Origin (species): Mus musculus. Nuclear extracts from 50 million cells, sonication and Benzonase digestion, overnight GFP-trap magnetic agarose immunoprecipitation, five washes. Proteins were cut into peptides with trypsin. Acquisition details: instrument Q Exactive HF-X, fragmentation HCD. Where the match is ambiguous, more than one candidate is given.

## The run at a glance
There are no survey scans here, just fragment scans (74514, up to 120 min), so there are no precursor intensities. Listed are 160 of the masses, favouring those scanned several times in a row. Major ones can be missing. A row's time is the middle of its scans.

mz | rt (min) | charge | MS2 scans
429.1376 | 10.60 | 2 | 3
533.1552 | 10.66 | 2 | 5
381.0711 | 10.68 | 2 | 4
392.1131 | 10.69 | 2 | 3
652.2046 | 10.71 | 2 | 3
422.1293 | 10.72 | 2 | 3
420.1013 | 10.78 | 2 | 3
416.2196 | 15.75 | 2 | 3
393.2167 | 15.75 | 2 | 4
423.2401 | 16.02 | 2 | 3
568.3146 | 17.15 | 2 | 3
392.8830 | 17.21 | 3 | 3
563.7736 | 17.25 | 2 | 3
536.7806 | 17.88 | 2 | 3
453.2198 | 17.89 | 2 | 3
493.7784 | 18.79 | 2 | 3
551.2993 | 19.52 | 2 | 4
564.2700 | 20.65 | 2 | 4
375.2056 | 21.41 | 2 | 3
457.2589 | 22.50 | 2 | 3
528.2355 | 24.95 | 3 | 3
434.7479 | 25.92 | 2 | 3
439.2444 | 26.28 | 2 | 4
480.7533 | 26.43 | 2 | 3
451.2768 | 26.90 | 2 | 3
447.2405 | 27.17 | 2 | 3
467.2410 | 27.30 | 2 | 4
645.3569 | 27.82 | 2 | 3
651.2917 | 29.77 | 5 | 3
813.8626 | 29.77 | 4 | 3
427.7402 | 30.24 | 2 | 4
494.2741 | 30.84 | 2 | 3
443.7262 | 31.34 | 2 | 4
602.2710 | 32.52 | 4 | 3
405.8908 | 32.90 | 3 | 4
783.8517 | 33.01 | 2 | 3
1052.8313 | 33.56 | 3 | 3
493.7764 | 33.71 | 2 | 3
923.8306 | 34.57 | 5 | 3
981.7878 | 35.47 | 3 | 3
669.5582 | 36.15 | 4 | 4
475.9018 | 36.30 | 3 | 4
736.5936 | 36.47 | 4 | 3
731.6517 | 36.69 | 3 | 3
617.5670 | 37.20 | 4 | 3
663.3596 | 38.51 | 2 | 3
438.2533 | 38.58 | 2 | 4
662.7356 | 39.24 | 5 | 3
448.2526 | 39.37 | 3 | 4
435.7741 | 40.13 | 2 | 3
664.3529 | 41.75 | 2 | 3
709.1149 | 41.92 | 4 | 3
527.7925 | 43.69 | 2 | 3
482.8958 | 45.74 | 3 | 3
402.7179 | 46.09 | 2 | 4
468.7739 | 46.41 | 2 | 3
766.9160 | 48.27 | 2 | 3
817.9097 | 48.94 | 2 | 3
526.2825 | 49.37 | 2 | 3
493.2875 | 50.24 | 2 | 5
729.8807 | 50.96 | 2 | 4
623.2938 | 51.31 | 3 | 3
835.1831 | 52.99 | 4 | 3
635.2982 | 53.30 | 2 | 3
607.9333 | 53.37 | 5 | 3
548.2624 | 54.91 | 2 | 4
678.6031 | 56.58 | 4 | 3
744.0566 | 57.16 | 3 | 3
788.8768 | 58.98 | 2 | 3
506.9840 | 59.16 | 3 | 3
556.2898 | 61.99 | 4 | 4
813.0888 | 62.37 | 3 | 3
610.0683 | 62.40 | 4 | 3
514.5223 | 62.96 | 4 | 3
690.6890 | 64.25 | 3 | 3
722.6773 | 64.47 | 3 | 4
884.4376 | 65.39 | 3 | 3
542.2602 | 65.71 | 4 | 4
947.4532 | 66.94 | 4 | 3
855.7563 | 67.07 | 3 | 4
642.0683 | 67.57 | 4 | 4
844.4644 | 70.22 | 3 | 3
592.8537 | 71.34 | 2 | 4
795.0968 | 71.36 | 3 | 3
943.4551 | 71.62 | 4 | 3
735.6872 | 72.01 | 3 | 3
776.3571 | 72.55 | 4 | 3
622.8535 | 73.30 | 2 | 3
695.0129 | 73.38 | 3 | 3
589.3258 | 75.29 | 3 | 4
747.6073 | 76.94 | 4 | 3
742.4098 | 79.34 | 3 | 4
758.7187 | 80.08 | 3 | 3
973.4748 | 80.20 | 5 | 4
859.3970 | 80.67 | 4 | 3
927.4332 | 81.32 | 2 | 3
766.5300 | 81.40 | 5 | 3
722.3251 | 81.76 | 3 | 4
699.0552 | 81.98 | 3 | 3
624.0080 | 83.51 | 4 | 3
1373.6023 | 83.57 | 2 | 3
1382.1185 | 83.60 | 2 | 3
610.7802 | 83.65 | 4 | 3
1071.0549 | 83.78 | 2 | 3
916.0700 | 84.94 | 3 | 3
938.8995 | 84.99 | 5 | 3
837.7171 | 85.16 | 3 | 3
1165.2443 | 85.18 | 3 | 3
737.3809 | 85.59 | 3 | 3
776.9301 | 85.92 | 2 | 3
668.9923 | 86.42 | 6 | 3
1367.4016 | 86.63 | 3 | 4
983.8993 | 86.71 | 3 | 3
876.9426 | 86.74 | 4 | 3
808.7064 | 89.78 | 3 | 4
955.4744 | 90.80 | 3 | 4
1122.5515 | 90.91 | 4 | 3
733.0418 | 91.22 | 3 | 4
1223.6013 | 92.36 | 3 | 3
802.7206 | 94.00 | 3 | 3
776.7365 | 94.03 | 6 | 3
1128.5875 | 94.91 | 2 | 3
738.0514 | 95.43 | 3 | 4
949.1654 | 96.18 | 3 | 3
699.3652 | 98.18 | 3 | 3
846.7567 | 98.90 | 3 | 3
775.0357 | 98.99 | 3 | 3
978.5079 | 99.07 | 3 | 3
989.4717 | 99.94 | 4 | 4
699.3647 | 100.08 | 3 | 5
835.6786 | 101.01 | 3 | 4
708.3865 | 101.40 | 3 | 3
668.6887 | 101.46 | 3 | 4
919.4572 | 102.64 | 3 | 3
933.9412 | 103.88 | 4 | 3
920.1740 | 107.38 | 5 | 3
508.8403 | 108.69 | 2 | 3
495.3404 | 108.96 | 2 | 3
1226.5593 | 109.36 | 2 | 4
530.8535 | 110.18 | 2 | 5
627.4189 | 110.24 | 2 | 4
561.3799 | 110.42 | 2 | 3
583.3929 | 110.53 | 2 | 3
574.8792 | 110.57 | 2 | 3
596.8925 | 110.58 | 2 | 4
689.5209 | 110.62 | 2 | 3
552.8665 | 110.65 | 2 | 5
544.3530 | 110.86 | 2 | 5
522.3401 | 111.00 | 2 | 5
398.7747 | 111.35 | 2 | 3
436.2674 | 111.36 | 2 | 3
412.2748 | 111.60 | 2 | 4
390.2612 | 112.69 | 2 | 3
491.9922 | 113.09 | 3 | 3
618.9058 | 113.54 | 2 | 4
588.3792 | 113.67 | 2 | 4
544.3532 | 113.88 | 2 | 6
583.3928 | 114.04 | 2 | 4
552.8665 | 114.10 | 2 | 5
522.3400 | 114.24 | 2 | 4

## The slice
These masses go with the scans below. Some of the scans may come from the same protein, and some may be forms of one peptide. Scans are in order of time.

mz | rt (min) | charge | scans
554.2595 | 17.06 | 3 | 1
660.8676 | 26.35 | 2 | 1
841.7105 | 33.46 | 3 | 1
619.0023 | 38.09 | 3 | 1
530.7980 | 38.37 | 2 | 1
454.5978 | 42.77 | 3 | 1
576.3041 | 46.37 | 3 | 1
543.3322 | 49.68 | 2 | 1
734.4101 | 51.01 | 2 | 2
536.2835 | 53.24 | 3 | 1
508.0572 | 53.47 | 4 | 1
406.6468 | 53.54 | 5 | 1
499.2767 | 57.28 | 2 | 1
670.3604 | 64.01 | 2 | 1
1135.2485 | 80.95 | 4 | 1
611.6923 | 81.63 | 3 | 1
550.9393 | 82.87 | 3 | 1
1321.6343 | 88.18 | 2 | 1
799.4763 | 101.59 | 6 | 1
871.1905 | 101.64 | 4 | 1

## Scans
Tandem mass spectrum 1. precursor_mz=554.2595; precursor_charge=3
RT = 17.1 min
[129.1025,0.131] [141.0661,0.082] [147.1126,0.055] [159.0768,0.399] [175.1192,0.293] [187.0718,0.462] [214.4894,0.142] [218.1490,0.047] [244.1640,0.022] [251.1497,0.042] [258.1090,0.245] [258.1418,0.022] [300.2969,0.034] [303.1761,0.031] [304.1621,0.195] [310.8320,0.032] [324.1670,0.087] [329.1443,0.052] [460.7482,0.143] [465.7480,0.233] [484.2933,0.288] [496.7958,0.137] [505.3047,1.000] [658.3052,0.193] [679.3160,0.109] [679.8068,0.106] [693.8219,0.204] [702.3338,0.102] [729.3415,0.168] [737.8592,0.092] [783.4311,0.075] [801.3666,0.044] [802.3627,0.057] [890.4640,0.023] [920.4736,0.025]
Annotation:
175.1192 → y1
304.1621 → y2
465.7480 → y7(2+)
702.3338 → y12(2+)
737.8592 → y13(2+)
187.0718 → b2
258.1090 → b3
329.1443 → b4
679.3160 → b13(2+)
658.3052 → y11-NH3(2+)
693.8219 → y12-NH3(2+)
729.3415 → y13-NH3(2+)
159.0768 → a2
Proposed sequence: DAAASEADRQRGEER, high

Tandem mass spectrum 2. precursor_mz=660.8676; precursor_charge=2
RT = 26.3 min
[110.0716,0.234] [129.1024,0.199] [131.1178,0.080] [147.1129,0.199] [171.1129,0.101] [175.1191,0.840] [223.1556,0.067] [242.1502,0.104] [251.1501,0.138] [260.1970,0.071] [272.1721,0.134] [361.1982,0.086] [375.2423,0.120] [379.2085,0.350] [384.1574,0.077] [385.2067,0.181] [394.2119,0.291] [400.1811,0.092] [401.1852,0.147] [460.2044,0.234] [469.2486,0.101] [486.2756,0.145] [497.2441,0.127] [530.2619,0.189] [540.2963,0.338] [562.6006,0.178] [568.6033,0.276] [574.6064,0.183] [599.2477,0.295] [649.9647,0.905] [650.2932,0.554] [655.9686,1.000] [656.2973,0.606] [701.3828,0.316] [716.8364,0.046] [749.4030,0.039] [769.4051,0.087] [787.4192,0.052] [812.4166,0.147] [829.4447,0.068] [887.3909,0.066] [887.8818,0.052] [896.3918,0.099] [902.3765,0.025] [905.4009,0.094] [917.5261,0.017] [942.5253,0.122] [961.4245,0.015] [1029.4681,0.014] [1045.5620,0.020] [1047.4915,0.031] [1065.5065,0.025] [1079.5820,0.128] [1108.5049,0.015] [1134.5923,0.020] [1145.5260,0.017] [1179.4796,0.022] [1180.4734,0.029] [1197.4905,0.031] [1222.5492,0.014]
Annotation:
147.1129 → y1
701.3828 → y6
829.4447 → y7
942.5253 → y8
1079.5820 → y9
540.2963 → y9(2+)
242.1502 → b2
379.2085 → b3
917.5261 → b8
129.1024 → y1-H2O
812.4166 → y7-NH3
361.1982 → b3-H2O
110.0716 → H immonium
Proposed sequence: IQHLQPTVQEK, very high

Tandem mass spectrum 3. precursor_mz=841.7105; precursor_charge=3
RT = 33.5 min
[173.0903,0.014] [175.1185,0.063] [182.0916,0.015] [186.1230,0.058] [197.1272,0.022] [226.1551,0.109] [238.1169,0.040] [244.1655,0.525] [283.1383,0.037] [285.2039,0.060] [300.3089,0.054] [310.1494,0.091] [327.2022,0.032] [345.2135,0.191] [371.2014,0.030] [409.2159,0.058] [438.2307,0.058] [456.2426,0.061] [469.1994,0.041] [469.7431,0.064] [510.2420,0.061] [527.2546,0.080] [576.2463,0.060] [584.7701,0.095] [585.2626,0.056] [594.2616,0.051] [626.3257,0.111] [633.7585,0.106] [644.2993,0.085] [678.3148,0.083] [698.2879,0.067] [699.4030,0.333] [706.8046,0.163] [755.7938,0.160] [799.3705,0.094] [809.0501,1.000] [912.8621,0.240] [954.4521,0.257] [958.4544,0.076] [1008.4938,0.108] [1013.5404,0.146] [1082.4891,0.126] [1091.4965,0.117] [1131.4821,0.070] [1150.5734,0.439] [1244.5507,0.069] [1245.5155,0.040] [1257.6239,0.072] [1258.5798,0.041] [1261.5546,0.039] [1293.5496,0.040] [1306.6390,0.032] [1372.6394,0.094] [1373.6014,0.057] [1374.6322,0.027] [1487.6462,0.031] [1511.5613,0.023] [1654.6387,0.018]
Annotation:
244.1655 → y2
345.2135 → y3
699.4030 → y7
1013.5404 → y9
1372.6394 → y12
285.2039 → b2
626.3257 → b5
576.2463 → b9(2+)
633.7585 → b10(2+)
755.7938 → b12(2+)
912.8621 → b14(2+)
226.1551 → y2-H2O
327.2022 → y3-H2O
678.3148 → y12-NH3(2+)
469.7431 → b8-H3PO4(2+)
527.2546 → b9-H3PO4(2+)
584.7701 → b10-H3PO4(2+)
706.8046 → b12-H3PO4(2+)
1091.4965 → b19-H3PO4(2+)
1131.4821 → b19-H2O(2+)
809.0501 → precursor-H3PO4(3+)
283.1383 → internal-QPG
456.2426 → internal-PGTVT
Proposed sequence: RKPEDRS(+79.97)SDDEDWQPGTVTPK, low; RKPEDRSS(+79.97)DDEDWQPGTVTPK, low
These differ only in where the modification sits.

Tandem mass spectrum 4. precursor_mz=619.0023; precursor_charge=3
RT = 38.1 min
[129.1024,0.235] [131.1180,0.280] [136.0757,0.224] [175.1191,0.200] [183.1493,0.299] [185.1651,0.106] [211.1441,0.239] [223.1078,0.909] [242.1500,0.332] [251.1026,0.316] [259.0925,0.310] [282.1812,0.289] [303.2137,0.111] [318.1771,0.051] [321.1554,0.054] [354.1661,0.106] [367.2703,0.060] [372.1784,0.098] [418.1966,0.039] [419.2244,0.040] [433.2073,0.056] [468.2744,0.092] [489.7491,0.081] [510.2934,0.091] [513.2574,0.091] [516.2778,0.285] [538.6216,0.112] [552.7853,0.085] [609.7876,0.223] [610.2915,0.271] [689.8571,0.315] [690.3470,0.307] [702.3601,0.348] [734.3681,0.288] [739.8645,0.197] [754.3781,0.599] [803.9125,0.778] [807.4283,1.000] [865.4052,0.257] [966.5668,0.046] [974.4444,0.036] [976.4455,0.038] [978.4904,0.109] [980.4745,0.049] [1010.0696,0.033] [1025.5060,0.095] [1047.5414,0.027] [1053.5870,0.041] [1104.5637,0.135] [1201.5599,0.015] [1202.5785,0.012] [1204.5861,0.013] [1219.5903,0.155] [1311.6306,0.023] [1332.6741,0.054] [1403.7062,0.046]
Annotation:
303.2137 → y2
1047.5414 → y9
1104.5637 → y10
552.7853 → y10(2+)
1219.5903 → y11
1332.6741 → y12
1403.7062 → y13
702.3601 → y13(2+)
807.4283 → y15(2+)
538.6216 → y15(3+)
242.1500 → b2
129.1024 → y1-H2O
282.1812 → internal-PLA
510.2934 → internal-PLAID
Proposed sequence: IQPLAIDGGSKDEIDRK, high

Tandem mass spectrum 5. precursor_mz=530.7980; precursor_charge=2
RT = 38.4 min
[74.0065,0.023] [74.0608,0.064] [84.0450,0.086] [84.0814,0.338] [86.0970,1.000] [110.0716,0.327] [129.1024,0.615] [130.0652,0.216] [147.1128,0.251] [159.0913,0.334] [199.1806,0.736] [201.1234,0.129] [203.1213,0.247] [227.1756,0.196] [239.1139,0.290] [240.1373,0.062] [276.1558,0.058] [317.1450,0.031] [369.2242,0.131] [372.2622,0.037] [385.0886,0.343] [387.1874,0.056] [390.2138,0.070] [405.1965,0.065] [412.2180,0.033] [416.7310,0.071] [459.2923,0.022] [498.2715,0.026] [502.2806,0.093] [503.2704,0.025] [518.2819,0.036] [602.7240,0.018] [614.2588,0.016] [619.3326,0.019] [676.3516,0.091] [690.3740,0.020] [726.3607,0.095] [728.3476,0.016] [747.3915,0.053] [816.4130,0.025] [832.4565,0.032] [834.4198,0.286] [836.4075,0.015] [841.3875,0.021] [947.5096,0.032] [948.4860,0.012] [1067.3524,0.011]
Annotation:
147.1128 → y1
276.1558 → y2
405.1965 → y3
518.2819 → y4
619.3326 → y5
676.3516 → y6
747.3915 → y7
834.4198 → y8
947.5096 → y9
227.1756 → b2
129.1024 → y1-H2O
387.1874 → y3-H2O
816.4130 → y8-H2O
199.1806 → a2
201.1234 → internal-LS
317.1450 → internal-SAGT
74.0608 → T immonium
84.0450 → E-H2O immonium
84.0814 → K-NH3 immonium
86.0970 → L/I immonium
Proposed sequence: LLSAGTIEEK, very high

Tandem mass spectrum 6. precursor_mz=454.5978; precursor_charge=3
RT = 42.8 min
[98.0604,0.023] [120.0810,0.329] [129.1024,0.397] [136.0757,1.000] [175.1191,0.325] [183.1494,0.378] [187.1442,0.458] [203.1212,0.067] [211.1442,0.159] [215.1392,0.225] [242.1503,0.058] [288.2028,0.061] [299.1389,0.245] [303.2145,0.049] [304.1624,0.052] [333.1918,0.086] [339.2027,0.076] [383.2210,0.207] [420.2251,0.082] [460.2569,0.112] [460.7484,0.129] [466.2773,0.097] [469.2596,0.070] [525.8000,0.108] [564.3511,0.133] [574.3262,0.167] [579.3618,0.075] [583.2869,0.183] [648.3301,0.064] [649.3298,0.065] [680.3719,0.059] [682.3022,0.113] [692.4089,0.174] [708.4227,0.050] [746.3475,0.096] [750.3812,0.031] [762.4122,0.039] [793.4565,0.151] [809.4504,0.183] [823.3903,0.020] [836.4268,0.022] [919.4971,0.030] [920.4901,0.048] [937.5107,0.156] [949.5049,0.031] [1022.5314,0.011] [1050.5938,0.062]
Annotation:
175.1191 → y1
303.2145 → y2
466.2773 → y3
579.3618 → y4
809.4504 → y6
937.5107 → y7
469.2596 → y7(2+)
1050.5938 → y8
525.8000 → y8(2+)
574.3262 → y9(2+)
383.2210 → y9(3+)
215.1392 → b2
919.4971 → y7-H2O
920.4901 → y7-NH3
460.2569 → y7-H2O(2+)
460.7484 → y7-NH3(2+)
187.1442 → a2
183.1494 → internal-PL-CO
211.1442 → internal-PL
242.1503 → internal-LQ
339.2027 → internal-PLQ
136.0757 → Y immonium
Proposed sequence: LTPLQTELYKR, very high

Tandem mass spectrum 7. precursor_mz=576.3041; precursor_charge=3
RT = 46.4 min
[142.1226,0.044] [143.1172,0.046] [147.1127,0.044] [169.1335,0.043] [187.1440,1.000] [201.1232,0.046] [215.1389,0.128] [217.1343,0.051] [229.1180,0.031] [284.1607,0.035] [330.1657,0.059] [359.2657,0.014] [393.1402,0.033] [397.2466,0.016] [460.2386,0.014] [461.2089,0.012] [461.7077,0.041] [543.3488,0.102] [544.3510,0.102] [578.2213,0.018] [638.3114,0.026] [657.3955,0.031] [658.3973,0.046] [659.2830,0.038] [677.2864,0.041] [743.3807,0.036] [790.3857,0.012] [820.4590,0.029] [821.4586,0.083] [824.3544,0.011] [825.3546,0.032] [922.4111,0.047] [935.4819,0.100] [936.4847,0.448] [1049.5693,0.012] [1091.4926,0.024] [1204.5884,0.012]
Relative to scan 4, this peptide measures about 128.09 Da lighter. Shifted by that mass, divided by the ion's charge: that scan's y11 to 1091.4926 (y10 here), y12 to 1204.5884 (y11 here), y13(2+) to 638.3114 (y12(2+) here), y15(2+) to 743.3807 (y14(2+) here).
Annotation:
1091.4926 → y10
1204.5884 → y11
638.3114 → y12(2+)
743.3807 → y14(2+)
935.4819 → b10-NH3
Proposed sequence: IQPLAIDGGSKDEIDR, high

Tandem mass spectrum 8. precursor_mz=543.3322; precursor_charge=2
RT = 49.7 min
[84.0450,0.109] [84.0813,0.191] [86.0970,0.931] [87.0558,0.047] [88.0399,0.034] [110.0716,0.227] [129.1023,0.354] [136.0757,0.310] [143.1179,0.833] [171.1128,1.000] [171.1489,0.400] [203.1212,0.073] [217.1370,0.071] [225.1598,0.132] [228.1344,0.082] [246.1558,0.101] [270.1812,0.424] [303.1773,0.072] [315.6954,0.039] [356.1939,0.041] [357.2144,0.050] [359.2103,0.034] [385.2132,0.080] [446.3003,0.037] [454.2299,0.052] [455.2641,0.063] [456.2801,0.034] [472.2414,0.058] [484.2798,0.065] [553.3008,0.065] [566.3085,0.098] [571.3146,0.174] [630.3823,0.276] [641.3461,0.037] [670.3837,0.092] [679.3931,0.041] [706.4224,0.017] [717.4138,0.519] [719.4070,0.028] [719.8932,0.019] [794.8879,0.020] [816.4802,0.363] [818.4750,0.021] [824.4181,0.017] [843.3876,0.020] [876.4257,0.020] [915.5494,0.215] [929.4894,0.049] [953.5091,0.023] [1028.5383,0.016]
Annotation:
446.3003 → y4
630.3823 → y6
315.6954 → y6(2+)
717.4138 → y7
359.2103 → y7(2+)
816.4802 → y8
915.5494 → y9
171.1128 → b2
270.1812 → b3
456.2801 → b5
129.1023 → y1-H2O
143.1179 → a2
484.2798 → internal-PSSLV
84.0813 → K-NH3 immonium
86.0970 → L/I immonium
Proposed sequence: AVVVSPSSLVK, very high

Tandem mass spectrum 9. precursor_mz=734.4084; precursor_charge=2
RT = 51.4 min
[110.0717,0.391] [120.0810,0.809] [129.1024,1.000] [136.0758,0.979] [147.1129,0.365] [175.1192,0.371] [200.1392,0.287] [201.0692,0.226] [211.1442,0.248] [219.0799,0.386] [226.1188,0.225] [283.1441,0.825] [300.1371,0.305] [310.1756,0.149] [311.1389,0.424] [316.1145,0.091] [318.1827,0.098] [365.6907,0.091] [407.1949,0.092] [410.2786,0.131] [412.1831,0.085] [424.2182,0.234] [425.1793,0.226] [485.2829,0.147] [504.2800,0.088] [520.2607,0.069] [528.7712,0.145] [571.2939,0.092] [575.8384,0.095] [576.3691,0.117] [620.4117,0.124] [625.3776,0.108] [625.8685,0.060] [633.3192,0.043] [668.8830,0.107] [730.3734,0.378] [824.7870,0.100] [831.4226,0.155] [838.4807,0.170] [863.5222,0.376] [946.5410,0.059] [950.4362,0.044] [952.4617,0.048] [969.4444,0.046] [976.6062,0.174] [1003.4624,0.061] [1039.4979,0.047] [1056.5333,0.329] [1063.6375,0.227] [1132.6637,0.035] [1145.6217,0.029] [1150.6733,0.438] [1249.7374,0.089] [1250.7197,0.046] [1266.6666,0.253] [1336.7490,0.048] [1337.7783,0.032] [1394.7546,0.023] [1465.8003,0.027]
Annotation:
147.1129 → y1
576.3691 → y5
863.5222 → y8
976.6062 → y9
1063.6375 → y10
1150.6733 → y11
575.8384 → y11(2+)
1249.7374 → y12
625.3776 → y12(2+)
668.8830 → y13(2+)
219.0799 → b2
129.1024 → y1-H2O
1132.6637 → y11-H2O
201.0692 → b2-H2O
300.1371 → b3-H2O
Proposed sequence: MSVSSLSSITSLKK, very high

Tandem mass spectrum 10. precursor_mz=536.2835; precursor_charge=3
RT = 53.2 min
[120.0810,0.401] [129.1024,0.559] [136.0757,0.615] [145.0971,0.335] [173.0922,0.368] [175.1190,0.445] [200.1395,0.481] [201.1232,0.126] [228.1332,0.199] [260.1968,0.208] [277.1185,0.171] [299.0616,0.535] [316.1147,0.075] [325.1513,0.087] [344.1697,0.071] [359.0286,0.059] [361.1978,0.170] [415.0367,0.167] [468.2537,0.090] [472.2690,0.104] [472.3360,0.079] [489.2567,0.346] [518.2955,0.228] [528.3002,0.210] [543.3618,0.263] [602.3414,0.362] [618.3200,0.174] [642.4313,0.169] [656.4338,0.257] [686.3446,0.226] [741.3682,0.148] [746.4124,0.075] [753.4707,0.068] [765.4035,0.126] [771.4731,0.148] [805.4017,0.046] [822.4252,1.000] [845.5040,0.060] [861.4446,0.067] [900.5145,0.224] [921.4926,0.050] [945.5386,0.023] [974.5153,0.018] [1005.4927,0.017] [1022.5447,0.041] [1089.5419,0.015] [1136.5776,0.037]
Annotation:
175.1190 → y1
361.1978 → y2
489.2567 → y3
602.3414 → y4
765.4035 → y5
822.4252 → y6
921.4926 → y7
1022.5447 → y8
1136.5776 → y9
228.1332 → b2
686.3446 → b6
1005.4927 → b9
344.1697 → y2-NH3
805.4017 → y6-NH3
325.1513 → b3-H2O
200.1395 → a2
201.1232 → internal-TV
136.0757 → Y immonium
Proposed sequence: NLDKNTVGYLQWR, very high
Looks chimeric with: TAEEVAALIR (2+), giving b2 173.0922, y5 543.3618, y6 642.4313, y7 771.4731, y8 900.5145

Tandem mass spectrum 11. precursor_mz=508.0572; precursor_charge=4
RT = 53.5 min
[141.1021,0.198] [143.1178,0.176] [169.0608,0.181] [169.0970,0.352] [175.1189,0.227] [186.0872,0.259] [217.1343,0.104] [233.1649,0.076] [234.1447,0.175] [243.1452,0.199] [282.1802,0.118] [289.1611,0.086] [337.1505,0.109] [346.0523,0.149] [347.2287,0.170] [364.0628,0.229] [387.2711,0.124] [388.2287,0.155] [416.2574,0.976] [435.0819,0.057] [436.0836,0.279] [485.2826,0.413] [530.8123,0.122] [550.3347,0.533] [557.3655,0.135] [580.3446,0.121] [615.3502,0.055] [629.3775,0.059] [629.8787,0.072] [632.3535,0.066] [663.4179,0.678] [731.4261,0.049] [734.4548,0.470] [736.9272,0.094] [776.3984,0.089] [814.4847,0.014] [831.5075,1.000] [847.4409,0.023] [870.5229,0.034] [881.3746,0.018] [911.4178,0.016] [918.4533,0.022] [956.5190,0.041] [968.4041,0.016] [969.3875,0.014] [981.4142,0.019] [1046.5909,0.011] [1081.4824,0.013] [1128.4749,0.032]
Annotation:
234.1447 → y2
347.2287 → y3
557.3655 → y5
870.5229 → y8
530.8123 → b9(2+)
580.3446 → b10(2+)
629.8787 → b11(2+)
736.9272 → b13(2+)
Proposed sequence: LDKEKLPVHVVVDPILSK, high

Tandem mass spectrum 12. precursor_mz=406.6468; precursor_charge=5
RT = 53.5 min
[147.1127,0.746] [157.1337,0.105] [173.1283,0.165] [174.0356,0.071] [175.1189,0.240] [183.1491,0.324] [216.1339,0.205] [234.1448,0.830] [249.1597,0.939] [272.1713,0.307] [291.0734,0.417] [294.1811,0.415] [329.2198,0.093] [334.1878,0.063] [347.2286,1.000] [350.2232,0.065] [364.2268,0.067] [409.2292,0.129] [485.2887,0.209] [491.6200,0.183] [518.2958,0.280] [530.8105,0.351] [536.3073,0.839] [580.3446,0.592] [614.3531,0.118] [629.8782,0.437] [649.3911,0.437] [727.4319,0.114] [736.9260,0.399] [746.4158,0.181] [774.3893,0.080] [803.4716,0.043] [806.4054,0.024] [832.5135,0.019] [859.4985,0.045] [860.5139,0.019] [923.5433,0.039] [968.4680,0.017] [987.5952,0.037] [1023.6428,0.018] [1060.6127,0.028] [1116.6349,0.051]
The same neutral mass as scan 11, at another charge and at about the same time. The peaks in common include that scan's b9(2+), b10(2+), b11(2+), b13(2+), y2 and y3.
Annotation:
147.1127 → y1
234.1448 → y2
347.2286 → y3
614.3531 → b5
727.4319 → b6
1060.6127 → b9
530.8105 → b9(2+)
580.3446 → b10(2+)
629.8782 → b11(2+)
736.9260 → b13(2+)
491.6200 → b13(3+)
216.1339 → y2-H2O
329.2198 → a3
334.1878 → internal-PVH
Proposed sequence: LDKEKLPVHVVVDPILSK, very high

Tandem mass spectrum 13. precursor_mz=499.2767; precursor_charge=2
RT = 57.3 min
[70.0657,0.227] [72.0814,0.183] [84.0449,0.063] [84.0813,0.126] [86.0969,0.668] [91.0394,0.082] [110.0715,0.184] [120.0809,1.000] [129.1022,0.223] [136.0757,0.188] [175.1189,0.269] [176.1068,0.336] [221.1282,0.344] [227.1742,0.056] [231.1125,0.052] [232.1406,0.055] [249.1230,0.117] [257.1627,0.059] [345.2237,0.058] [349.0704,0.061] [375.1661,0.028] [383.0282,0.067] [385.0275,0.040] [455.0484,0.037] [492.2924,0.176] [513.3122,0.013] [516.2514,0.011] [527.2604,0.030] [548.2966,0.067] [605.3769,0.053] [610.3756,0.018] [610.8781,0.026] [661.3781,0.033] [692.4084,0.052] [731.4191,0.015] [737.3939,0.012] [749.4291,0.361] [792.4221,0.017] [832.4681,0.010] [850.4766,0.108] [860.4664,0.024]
Annotation:
175.1189 → y1
232.1406 → y2
345.2237 → y3
492.2924 → y4
605.3769 → y5
692.4084 → y6
749.4291 → y7
850.4766 → y8
249.1230 → b2
731.4191 → y7-H2O
832.4681 → y8-H2O
231.1125 → b2-H2O
375.1661 → b4-H2O
221.1282 → a2
86.0969 → L/I immonium
120.0809 → F immonium
Proposed sequence: FTGSIFIGR, very high

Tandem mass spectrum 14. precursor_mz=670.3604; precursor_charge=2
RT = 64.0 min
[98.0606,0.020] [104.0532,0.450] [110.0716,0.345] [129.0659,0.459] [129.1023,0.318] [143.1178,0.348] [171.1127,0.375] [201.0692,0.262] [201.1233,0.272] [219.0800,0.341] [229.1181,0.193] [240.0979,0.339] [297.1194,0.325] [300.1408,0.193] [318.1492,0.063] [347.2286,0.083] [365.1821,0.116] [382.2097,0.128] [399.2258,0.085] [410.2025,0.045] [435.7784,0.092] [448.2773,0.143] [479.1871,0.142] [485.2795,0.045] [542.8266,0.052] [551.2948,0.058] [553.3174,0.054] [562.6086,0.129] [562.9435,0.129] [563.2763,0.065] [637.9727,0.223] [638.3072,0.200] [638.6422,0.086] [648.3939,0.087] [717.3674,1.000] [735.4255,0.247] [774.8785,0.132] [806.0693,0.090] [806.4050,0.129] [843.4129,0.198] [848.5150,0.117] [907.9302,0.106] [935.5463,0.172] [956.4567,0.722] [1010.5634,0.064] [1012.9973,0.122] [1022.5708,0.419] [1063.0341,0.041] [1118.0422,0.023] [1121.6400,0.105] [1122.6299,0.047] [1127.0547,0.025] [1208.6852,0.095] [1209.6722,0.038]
Against scan 9, this peptide measures about 128.10 Da lighter. The peaks in common include that scan's b2. Moved by the same mass: that scan's y5 to 448.2773 (y4 here), y8 to 735.4255 (y7 here), y9 to 848.5150 (y8 here), y10 to 935.5463 (y9 here), y11 to 1022.5708 (y10 here).
Annotation:
347.2286 → y3
448.2773 → y4
648.3939 → y6
735.4255 → y7
848.5150 → y8
935.5463 → y9
1022.5708 → y10
1121.6400 → y11
1208.6852 → y12
219.0800 → b2
318.1492 → b3
129.1023 → y1-H2O
201.0692 → b2-H2O
300.1408 → b3-H2O
104.0532 → M immonium
Proposed sequence: MSVSSLSSITSLK, very high

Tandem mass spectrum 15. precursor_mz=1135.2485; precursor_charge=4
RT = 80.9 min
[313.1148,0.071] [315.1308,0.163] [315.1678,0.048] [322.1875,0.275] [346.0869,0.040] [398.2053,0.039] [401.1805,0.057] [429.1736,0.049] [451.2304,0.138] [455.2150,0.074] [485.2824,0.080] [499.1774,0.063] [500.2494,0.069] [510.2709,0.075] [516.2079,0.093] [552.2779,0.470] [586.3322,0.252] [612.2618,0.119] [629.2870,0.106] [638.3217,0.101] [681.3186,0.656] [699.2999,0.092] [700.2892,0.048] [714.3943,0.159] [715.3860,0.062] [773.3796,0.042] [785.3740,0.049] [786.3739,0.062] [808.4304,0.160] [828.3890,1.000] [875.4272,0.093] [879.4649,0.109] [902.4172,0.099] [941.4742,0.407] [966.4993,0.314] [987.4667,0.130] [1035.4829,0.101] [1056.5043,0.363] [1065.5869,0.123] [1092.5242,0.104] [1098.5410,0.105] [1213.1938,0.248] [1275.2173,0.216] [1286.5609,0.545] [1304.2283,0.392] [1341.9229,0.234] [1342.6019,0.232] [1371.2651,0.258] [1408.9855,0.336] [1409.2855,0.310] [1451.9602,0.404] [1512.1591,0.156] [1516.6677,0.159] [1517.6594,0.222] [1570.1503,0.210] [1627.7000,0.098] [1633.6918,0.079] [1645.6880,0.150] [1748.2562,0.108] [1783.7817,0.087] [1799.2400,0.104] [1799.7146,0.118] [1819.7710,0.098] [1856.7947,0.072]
Annotation:
322.1875 → y2
451.2304 → y3
552.2779 → y4
681.3186 → y5
828.3890 → y6
941.4742 → y7
1056.5043 → y8
1286.5609 → y10
1516.6677 → y12
1645.6880 → y13
1633.6918 → y28(2+)
315.1308 → b3
429.1736 → b4
516.2079 → b5
629.2870 → b6
902.4172 → b8
1799.2400 → b33(2+)
1627.7000 → y13-H2O
499.1774 → b5-NH3
612.2618 → b6-NH3
699.2999 → b7-NH3
401.1805 → a4
315.1678 → internal-NSL
346.0869 → internal-DDD
1517.6594 → y12 iso1
Proposed sequence: GQENSLSWAALDKSEGEGVASRDNFEDETEDDDLFETEFR, high

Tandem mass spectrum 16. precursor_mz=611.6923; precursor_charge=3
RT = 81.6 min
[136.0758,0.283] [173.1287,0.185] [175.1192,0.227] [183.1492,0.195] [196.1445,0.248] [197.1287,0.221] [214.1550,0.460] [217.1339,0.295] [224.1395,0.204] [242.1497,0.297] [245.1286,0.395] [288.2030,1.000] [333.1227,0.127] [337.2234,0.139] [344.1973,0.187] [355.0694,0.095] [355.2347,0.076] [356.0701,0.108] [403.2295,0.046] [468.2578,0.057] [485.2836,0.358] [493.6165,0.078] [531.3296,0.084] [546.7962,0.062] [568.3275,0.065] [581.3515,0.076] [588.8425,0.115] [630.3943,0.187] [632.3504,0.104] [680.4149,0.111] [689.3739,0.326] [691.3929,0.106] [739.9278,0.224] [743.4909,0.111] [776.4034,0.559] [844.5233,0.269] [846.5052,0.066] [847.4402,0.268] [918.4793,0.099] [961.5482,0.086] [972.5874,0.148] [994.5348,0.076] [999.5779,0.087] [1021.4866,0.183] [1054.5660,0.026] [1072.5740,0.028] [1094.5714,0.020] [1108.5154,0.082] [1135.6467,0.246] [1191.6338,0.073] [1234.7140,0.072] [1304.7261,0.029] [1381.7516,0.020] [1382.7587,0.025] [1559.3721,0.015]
Annotation:
175.1192 → y1
288.2030 → y2
403.2295 → y3
531.3296 → y4
630.3943 → y5
844.5233 → y7
972.5874 → y8
1135.6467 → y9
568.3275 → y9(2+)
1234.7140 → y10
691.3929 → y11(2+)
739.9278 → y12(2+)
493.6165 → y12(3+)
242.1497 → b2
355.2347 → b3
224.1395 → b2-H2O
337.2234 → b3-H2O
581.3515 → b5-H2O
680.4149 → b6-H2O
1072.5740 → b9-H2O
214.1550 → a2
217.1339 → internal-PF-CO
245.1286 → internal-PF
344.1973 → internal-PFV
136.0758 → Y immonium
Proposed sequence: QILPFVYQTIVKDIR, very high

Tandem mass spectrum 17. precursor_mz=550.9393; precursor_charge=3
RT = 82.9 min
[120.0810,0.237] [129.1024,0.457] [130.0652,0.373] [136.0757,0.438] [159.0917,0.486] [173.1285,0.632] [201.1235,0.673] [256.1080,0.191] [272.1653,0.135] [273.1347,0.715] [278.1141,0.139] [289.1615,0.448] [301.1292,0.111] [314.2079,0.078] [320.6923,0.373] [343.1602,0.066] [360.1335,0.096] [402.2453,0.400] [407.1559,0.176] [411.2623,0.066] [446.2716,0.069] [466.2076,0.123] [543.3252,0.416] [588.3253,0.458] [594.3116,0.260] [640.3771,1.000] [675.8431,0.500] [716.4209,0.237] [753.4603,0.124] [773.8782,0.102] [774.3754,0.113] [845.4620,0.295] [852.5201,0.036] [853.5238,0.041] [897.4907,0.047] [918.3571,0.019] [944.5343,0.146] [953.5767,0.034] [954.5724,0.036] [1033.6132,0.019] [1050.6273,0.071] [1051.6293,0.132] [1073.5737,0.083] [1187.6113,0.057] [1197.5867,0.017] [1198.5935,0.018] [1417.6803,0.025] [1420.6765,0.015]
Annotation:
289.1615 → y3
402.2453 → y4
588.3253 → y5
716.4209 → y6
845.4620 → y7
944.5343 → y8
1073.5737 → y9
1187.6113 → y10
594.3116 → y10(2+)
675.8431 → y11(2+)
301.1292 → b2
918.3571 → b7-NH3
273.1347 → a2
278.1141 → internal-YN
343.1602 → internal-NEV
407.1559 → internal-YNE
136.0757 → Y immonium
159.0917 → W immonium
Proposed sequence: NWYNEVEKWLGGR, very high

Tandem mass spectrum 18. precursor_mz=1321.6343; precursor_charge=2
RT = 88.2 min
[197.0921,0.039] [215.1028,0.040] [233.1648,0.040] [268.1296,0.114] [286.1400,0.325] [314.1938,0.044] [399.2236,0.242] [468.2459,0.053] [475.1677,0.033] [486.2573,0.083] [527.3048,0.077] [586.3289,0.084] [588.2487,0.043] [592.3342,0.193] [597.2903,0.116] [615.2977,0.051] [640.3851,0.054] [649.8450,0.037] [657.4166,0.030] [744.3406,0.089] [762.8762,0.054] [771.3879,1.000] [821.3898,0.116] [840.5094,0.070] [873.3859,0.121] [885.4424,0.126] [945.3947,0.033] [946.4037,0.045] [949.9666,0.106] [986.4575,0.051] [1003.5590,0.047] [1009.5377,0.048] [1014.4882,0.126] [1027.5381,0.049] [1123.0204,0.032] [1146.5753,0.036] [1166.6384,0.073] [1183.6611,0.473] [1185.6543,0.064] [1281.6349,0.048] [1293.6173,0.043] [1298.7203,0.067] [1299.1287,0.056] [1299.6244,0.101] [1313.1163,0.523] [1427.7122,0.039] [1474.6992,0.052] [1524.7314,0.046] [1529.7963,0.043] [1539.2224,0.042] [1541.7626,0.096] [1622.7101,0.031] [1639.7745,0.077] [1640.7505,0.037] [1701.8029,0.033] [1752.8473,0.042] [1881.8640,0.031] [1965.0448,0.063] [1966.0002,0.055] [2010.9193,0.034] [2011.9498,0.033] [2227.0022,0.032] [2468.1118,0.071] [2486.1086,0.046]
Annotation:
657.4166 → y5
1183.6611 → y9
1427.7122 → y11
1541.7626 → y12
771.3879 → y12(2+)
885.4424 → y14(2+)
949.9666 → y15(2+)
1014.4882 → y16(2+)
215.1028 → b2
286.1400 → b3
399.2236 → b4
486.2573 → b5
615.2977 → b6
744.3406 → b7
873.3859 → b8
986.4575 → b9
314.1938 → y2-NH3
527.3048 → y4-NH3
640.3851 → y5-NH3
840.5094 → y7-NH3
1003.5590 → y8-NH3
1166.6384 → y9-NH3
1524.7314 → y12-NH3
762.8762 → y12-NH3(2+)
1639.7745 → y13-NH3
1752.8473 → y14-NH3
2010.9193 → y16-NH3
2227.0022 → y18-NH3
197.0921 → b2-H2O
268.1296 → b3-H2O
468.2459 → b5-H2O
597.2903 → b6-H2O
1313.1163 → precursor-NH3(2+)
475.1677 → internal-SEEE
Proposed sequence: (+42.01)-ATALSEEELDNEDYYSLLNVRR, very high

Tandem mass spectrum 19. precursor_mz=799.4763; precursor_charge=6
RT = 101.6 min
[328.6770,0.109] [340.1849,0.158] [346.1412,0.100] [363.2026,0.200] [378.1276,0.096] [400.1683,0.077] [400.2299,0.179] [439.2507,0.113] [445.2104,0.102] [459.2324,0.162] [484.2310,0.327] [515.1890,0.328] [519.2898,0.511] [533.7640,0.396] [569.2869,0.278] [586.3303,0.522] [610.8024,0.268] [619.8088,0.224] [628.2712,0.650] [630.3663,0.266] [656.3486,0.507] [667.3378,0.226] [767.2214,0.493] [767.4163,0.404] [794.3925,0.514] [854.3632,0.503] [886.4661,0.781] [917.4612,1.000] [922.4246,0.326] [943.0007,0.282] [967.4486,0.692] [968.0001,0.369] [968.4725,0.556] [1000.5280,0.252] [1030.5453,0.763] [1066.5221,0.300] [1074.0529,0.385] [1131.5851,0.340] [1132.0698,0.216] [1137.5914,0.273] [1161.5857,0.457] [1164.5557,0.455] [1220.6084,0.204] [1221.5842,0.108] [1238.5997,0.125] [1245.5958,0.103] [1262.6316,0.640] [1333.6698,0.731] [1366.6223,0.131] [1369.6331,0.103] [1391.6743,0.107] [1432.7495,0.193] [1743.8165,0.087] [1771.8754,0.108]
Annotation: -
Proposed sequence: not identified
Several fragments fit a peptide of similar m/z: HDFDLPELVATMLNFHGVSTR (3+), giving b4 515.1890, y5 519.2898, b5 628.2712, y6 656.3486, b7 854.3632, y8 917.4612, b8 967.4486, y9 1030.5453, b9 1066.5221, y10 1161.5857, b11 1238.5997, y11 1262.6316, y12 1333.6698

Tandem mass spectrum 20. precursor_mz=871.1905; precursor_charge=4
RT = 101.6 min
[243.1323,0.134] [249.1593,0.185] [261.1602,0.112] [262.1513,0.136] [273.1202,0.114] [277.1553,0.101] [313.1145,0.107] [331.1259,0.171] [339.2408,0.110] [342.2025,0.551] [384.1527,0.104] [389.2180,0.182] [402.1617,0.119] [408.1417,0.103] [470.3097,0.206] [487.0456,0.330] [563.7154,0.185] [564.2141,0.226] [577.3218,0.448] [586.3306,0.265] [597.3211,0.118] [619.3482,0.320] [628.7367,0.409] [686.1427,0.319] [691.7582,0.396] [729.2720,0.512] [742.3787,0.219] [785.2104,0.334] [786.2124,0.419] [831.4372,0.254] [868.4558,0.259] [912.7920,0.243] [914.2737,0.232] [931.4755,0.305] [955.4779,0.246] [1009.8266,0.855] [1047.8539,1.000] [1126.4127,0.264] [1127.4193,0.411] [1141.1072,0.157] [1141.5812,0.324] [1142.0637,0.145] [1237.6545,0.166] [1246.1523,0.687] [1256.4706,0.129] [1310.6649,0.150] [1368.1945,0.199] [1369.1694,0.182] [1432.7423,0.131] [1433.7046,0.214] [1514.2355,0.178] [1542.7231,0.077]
Annotation:
389.2180 → y5(2+)
619.3482 → y9(2+)
742.3787 → y11(2+)
1246.1523 → y19(2+)
1310.6649 → y20(2+)
1368.1945 → y21(2+)
955.4779 → y22(3+)
1514.2355 → y23(2+)
1009.8266 → y23(3+)
342.2025 → b3
597.3211 → y4-NH3
1237.6545 → y19-NH3(2+)
339.2408 → internal-PLK
408.1417 → internal-YED
Proposed sequence: VEILYEDEPLKEYYTLMDIAYIYPWRR, high

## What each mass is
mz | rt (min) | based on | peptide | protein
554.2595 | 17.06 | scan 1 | DAAASEADRQRGEER | Rad54l
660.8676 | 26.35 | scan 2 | IQHLQPTVQEK | a variant or close relative of Xrn1
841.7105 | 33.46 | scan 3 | RKPEDRS(+79.97)SDDEDWQPGTVTPK (site uncertain) | Rad54l
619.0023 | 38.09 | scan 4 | IQPLAIDGGSKDEIDRK | Rad54l
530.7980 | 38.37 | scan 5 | LLSAGTIEEK | Rad54l
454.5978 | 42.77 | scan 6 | LTPLQTELYKR | Rad54l
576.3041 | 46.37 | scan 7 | IQPLAIDGGSKDEIDR | Rad54l
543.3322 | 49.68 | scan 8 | AVVVSPSSLVK | Rad54l
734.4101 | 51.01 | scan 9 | MSVSSLSSITSLKK | Rad54l
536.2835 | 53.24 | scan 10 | NLDKNTVGYLQWR | Dnajc11
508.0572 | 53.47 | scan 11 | LDKEKLPVHVVVDPILSK | Rad54l
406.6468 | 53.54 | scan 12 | LDKEKLPVHVVVDPILSK | Rad54l
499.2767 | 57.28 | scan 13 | FTGSIFIGR | Xrn1
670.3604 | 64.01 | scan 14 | MSVSSLSSITSLK | Rad54l
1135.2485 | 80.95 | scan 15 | GQENSLSWAALDKSEGEGVASRDNFEDETEDDDLFETEFR | Xrn1
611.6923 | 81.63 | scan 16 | QILPFVYQTIVKDIR | Xrn1
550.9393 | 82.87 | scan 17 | NWYNEVEKWLGGR | Rad54l
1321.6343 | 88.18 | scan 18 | (+42.01)-ATALSEEELDNEDYYSLLNVRR | Dnajc11
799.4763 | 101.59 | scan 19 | not assigned | -
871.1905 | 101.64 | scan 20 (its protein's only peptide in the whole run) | VEILYEDEPLKEYYTLMDIAYIYPWRR | Pcgf2 (rests on one peptide)

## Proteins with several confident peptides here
- Scans 1, 3, 4, 5, 6, 7, 8, 9, 11, 12, 14 and 17: 11 peptides of DNA repair and recombination protein RAD54-like (Rad54l, P70270). These scans cover residues 13-33, 134-151, 214-254, 366-380, 416-426, 442-455 and 621-630 of its 747 residues.
- Scans 2, 13, 15 and 16: 4 peptides of 5'-3' exoribonuclease 1 (Xrn1, P97789) or of its close relatives.
- Scans 10 and 18: 2 peptides of DnaJ homolog subfamily C member 11 (Dnajc11, Q5U458). These scans cover residues 2-23 and 261-273 of its 559 residues.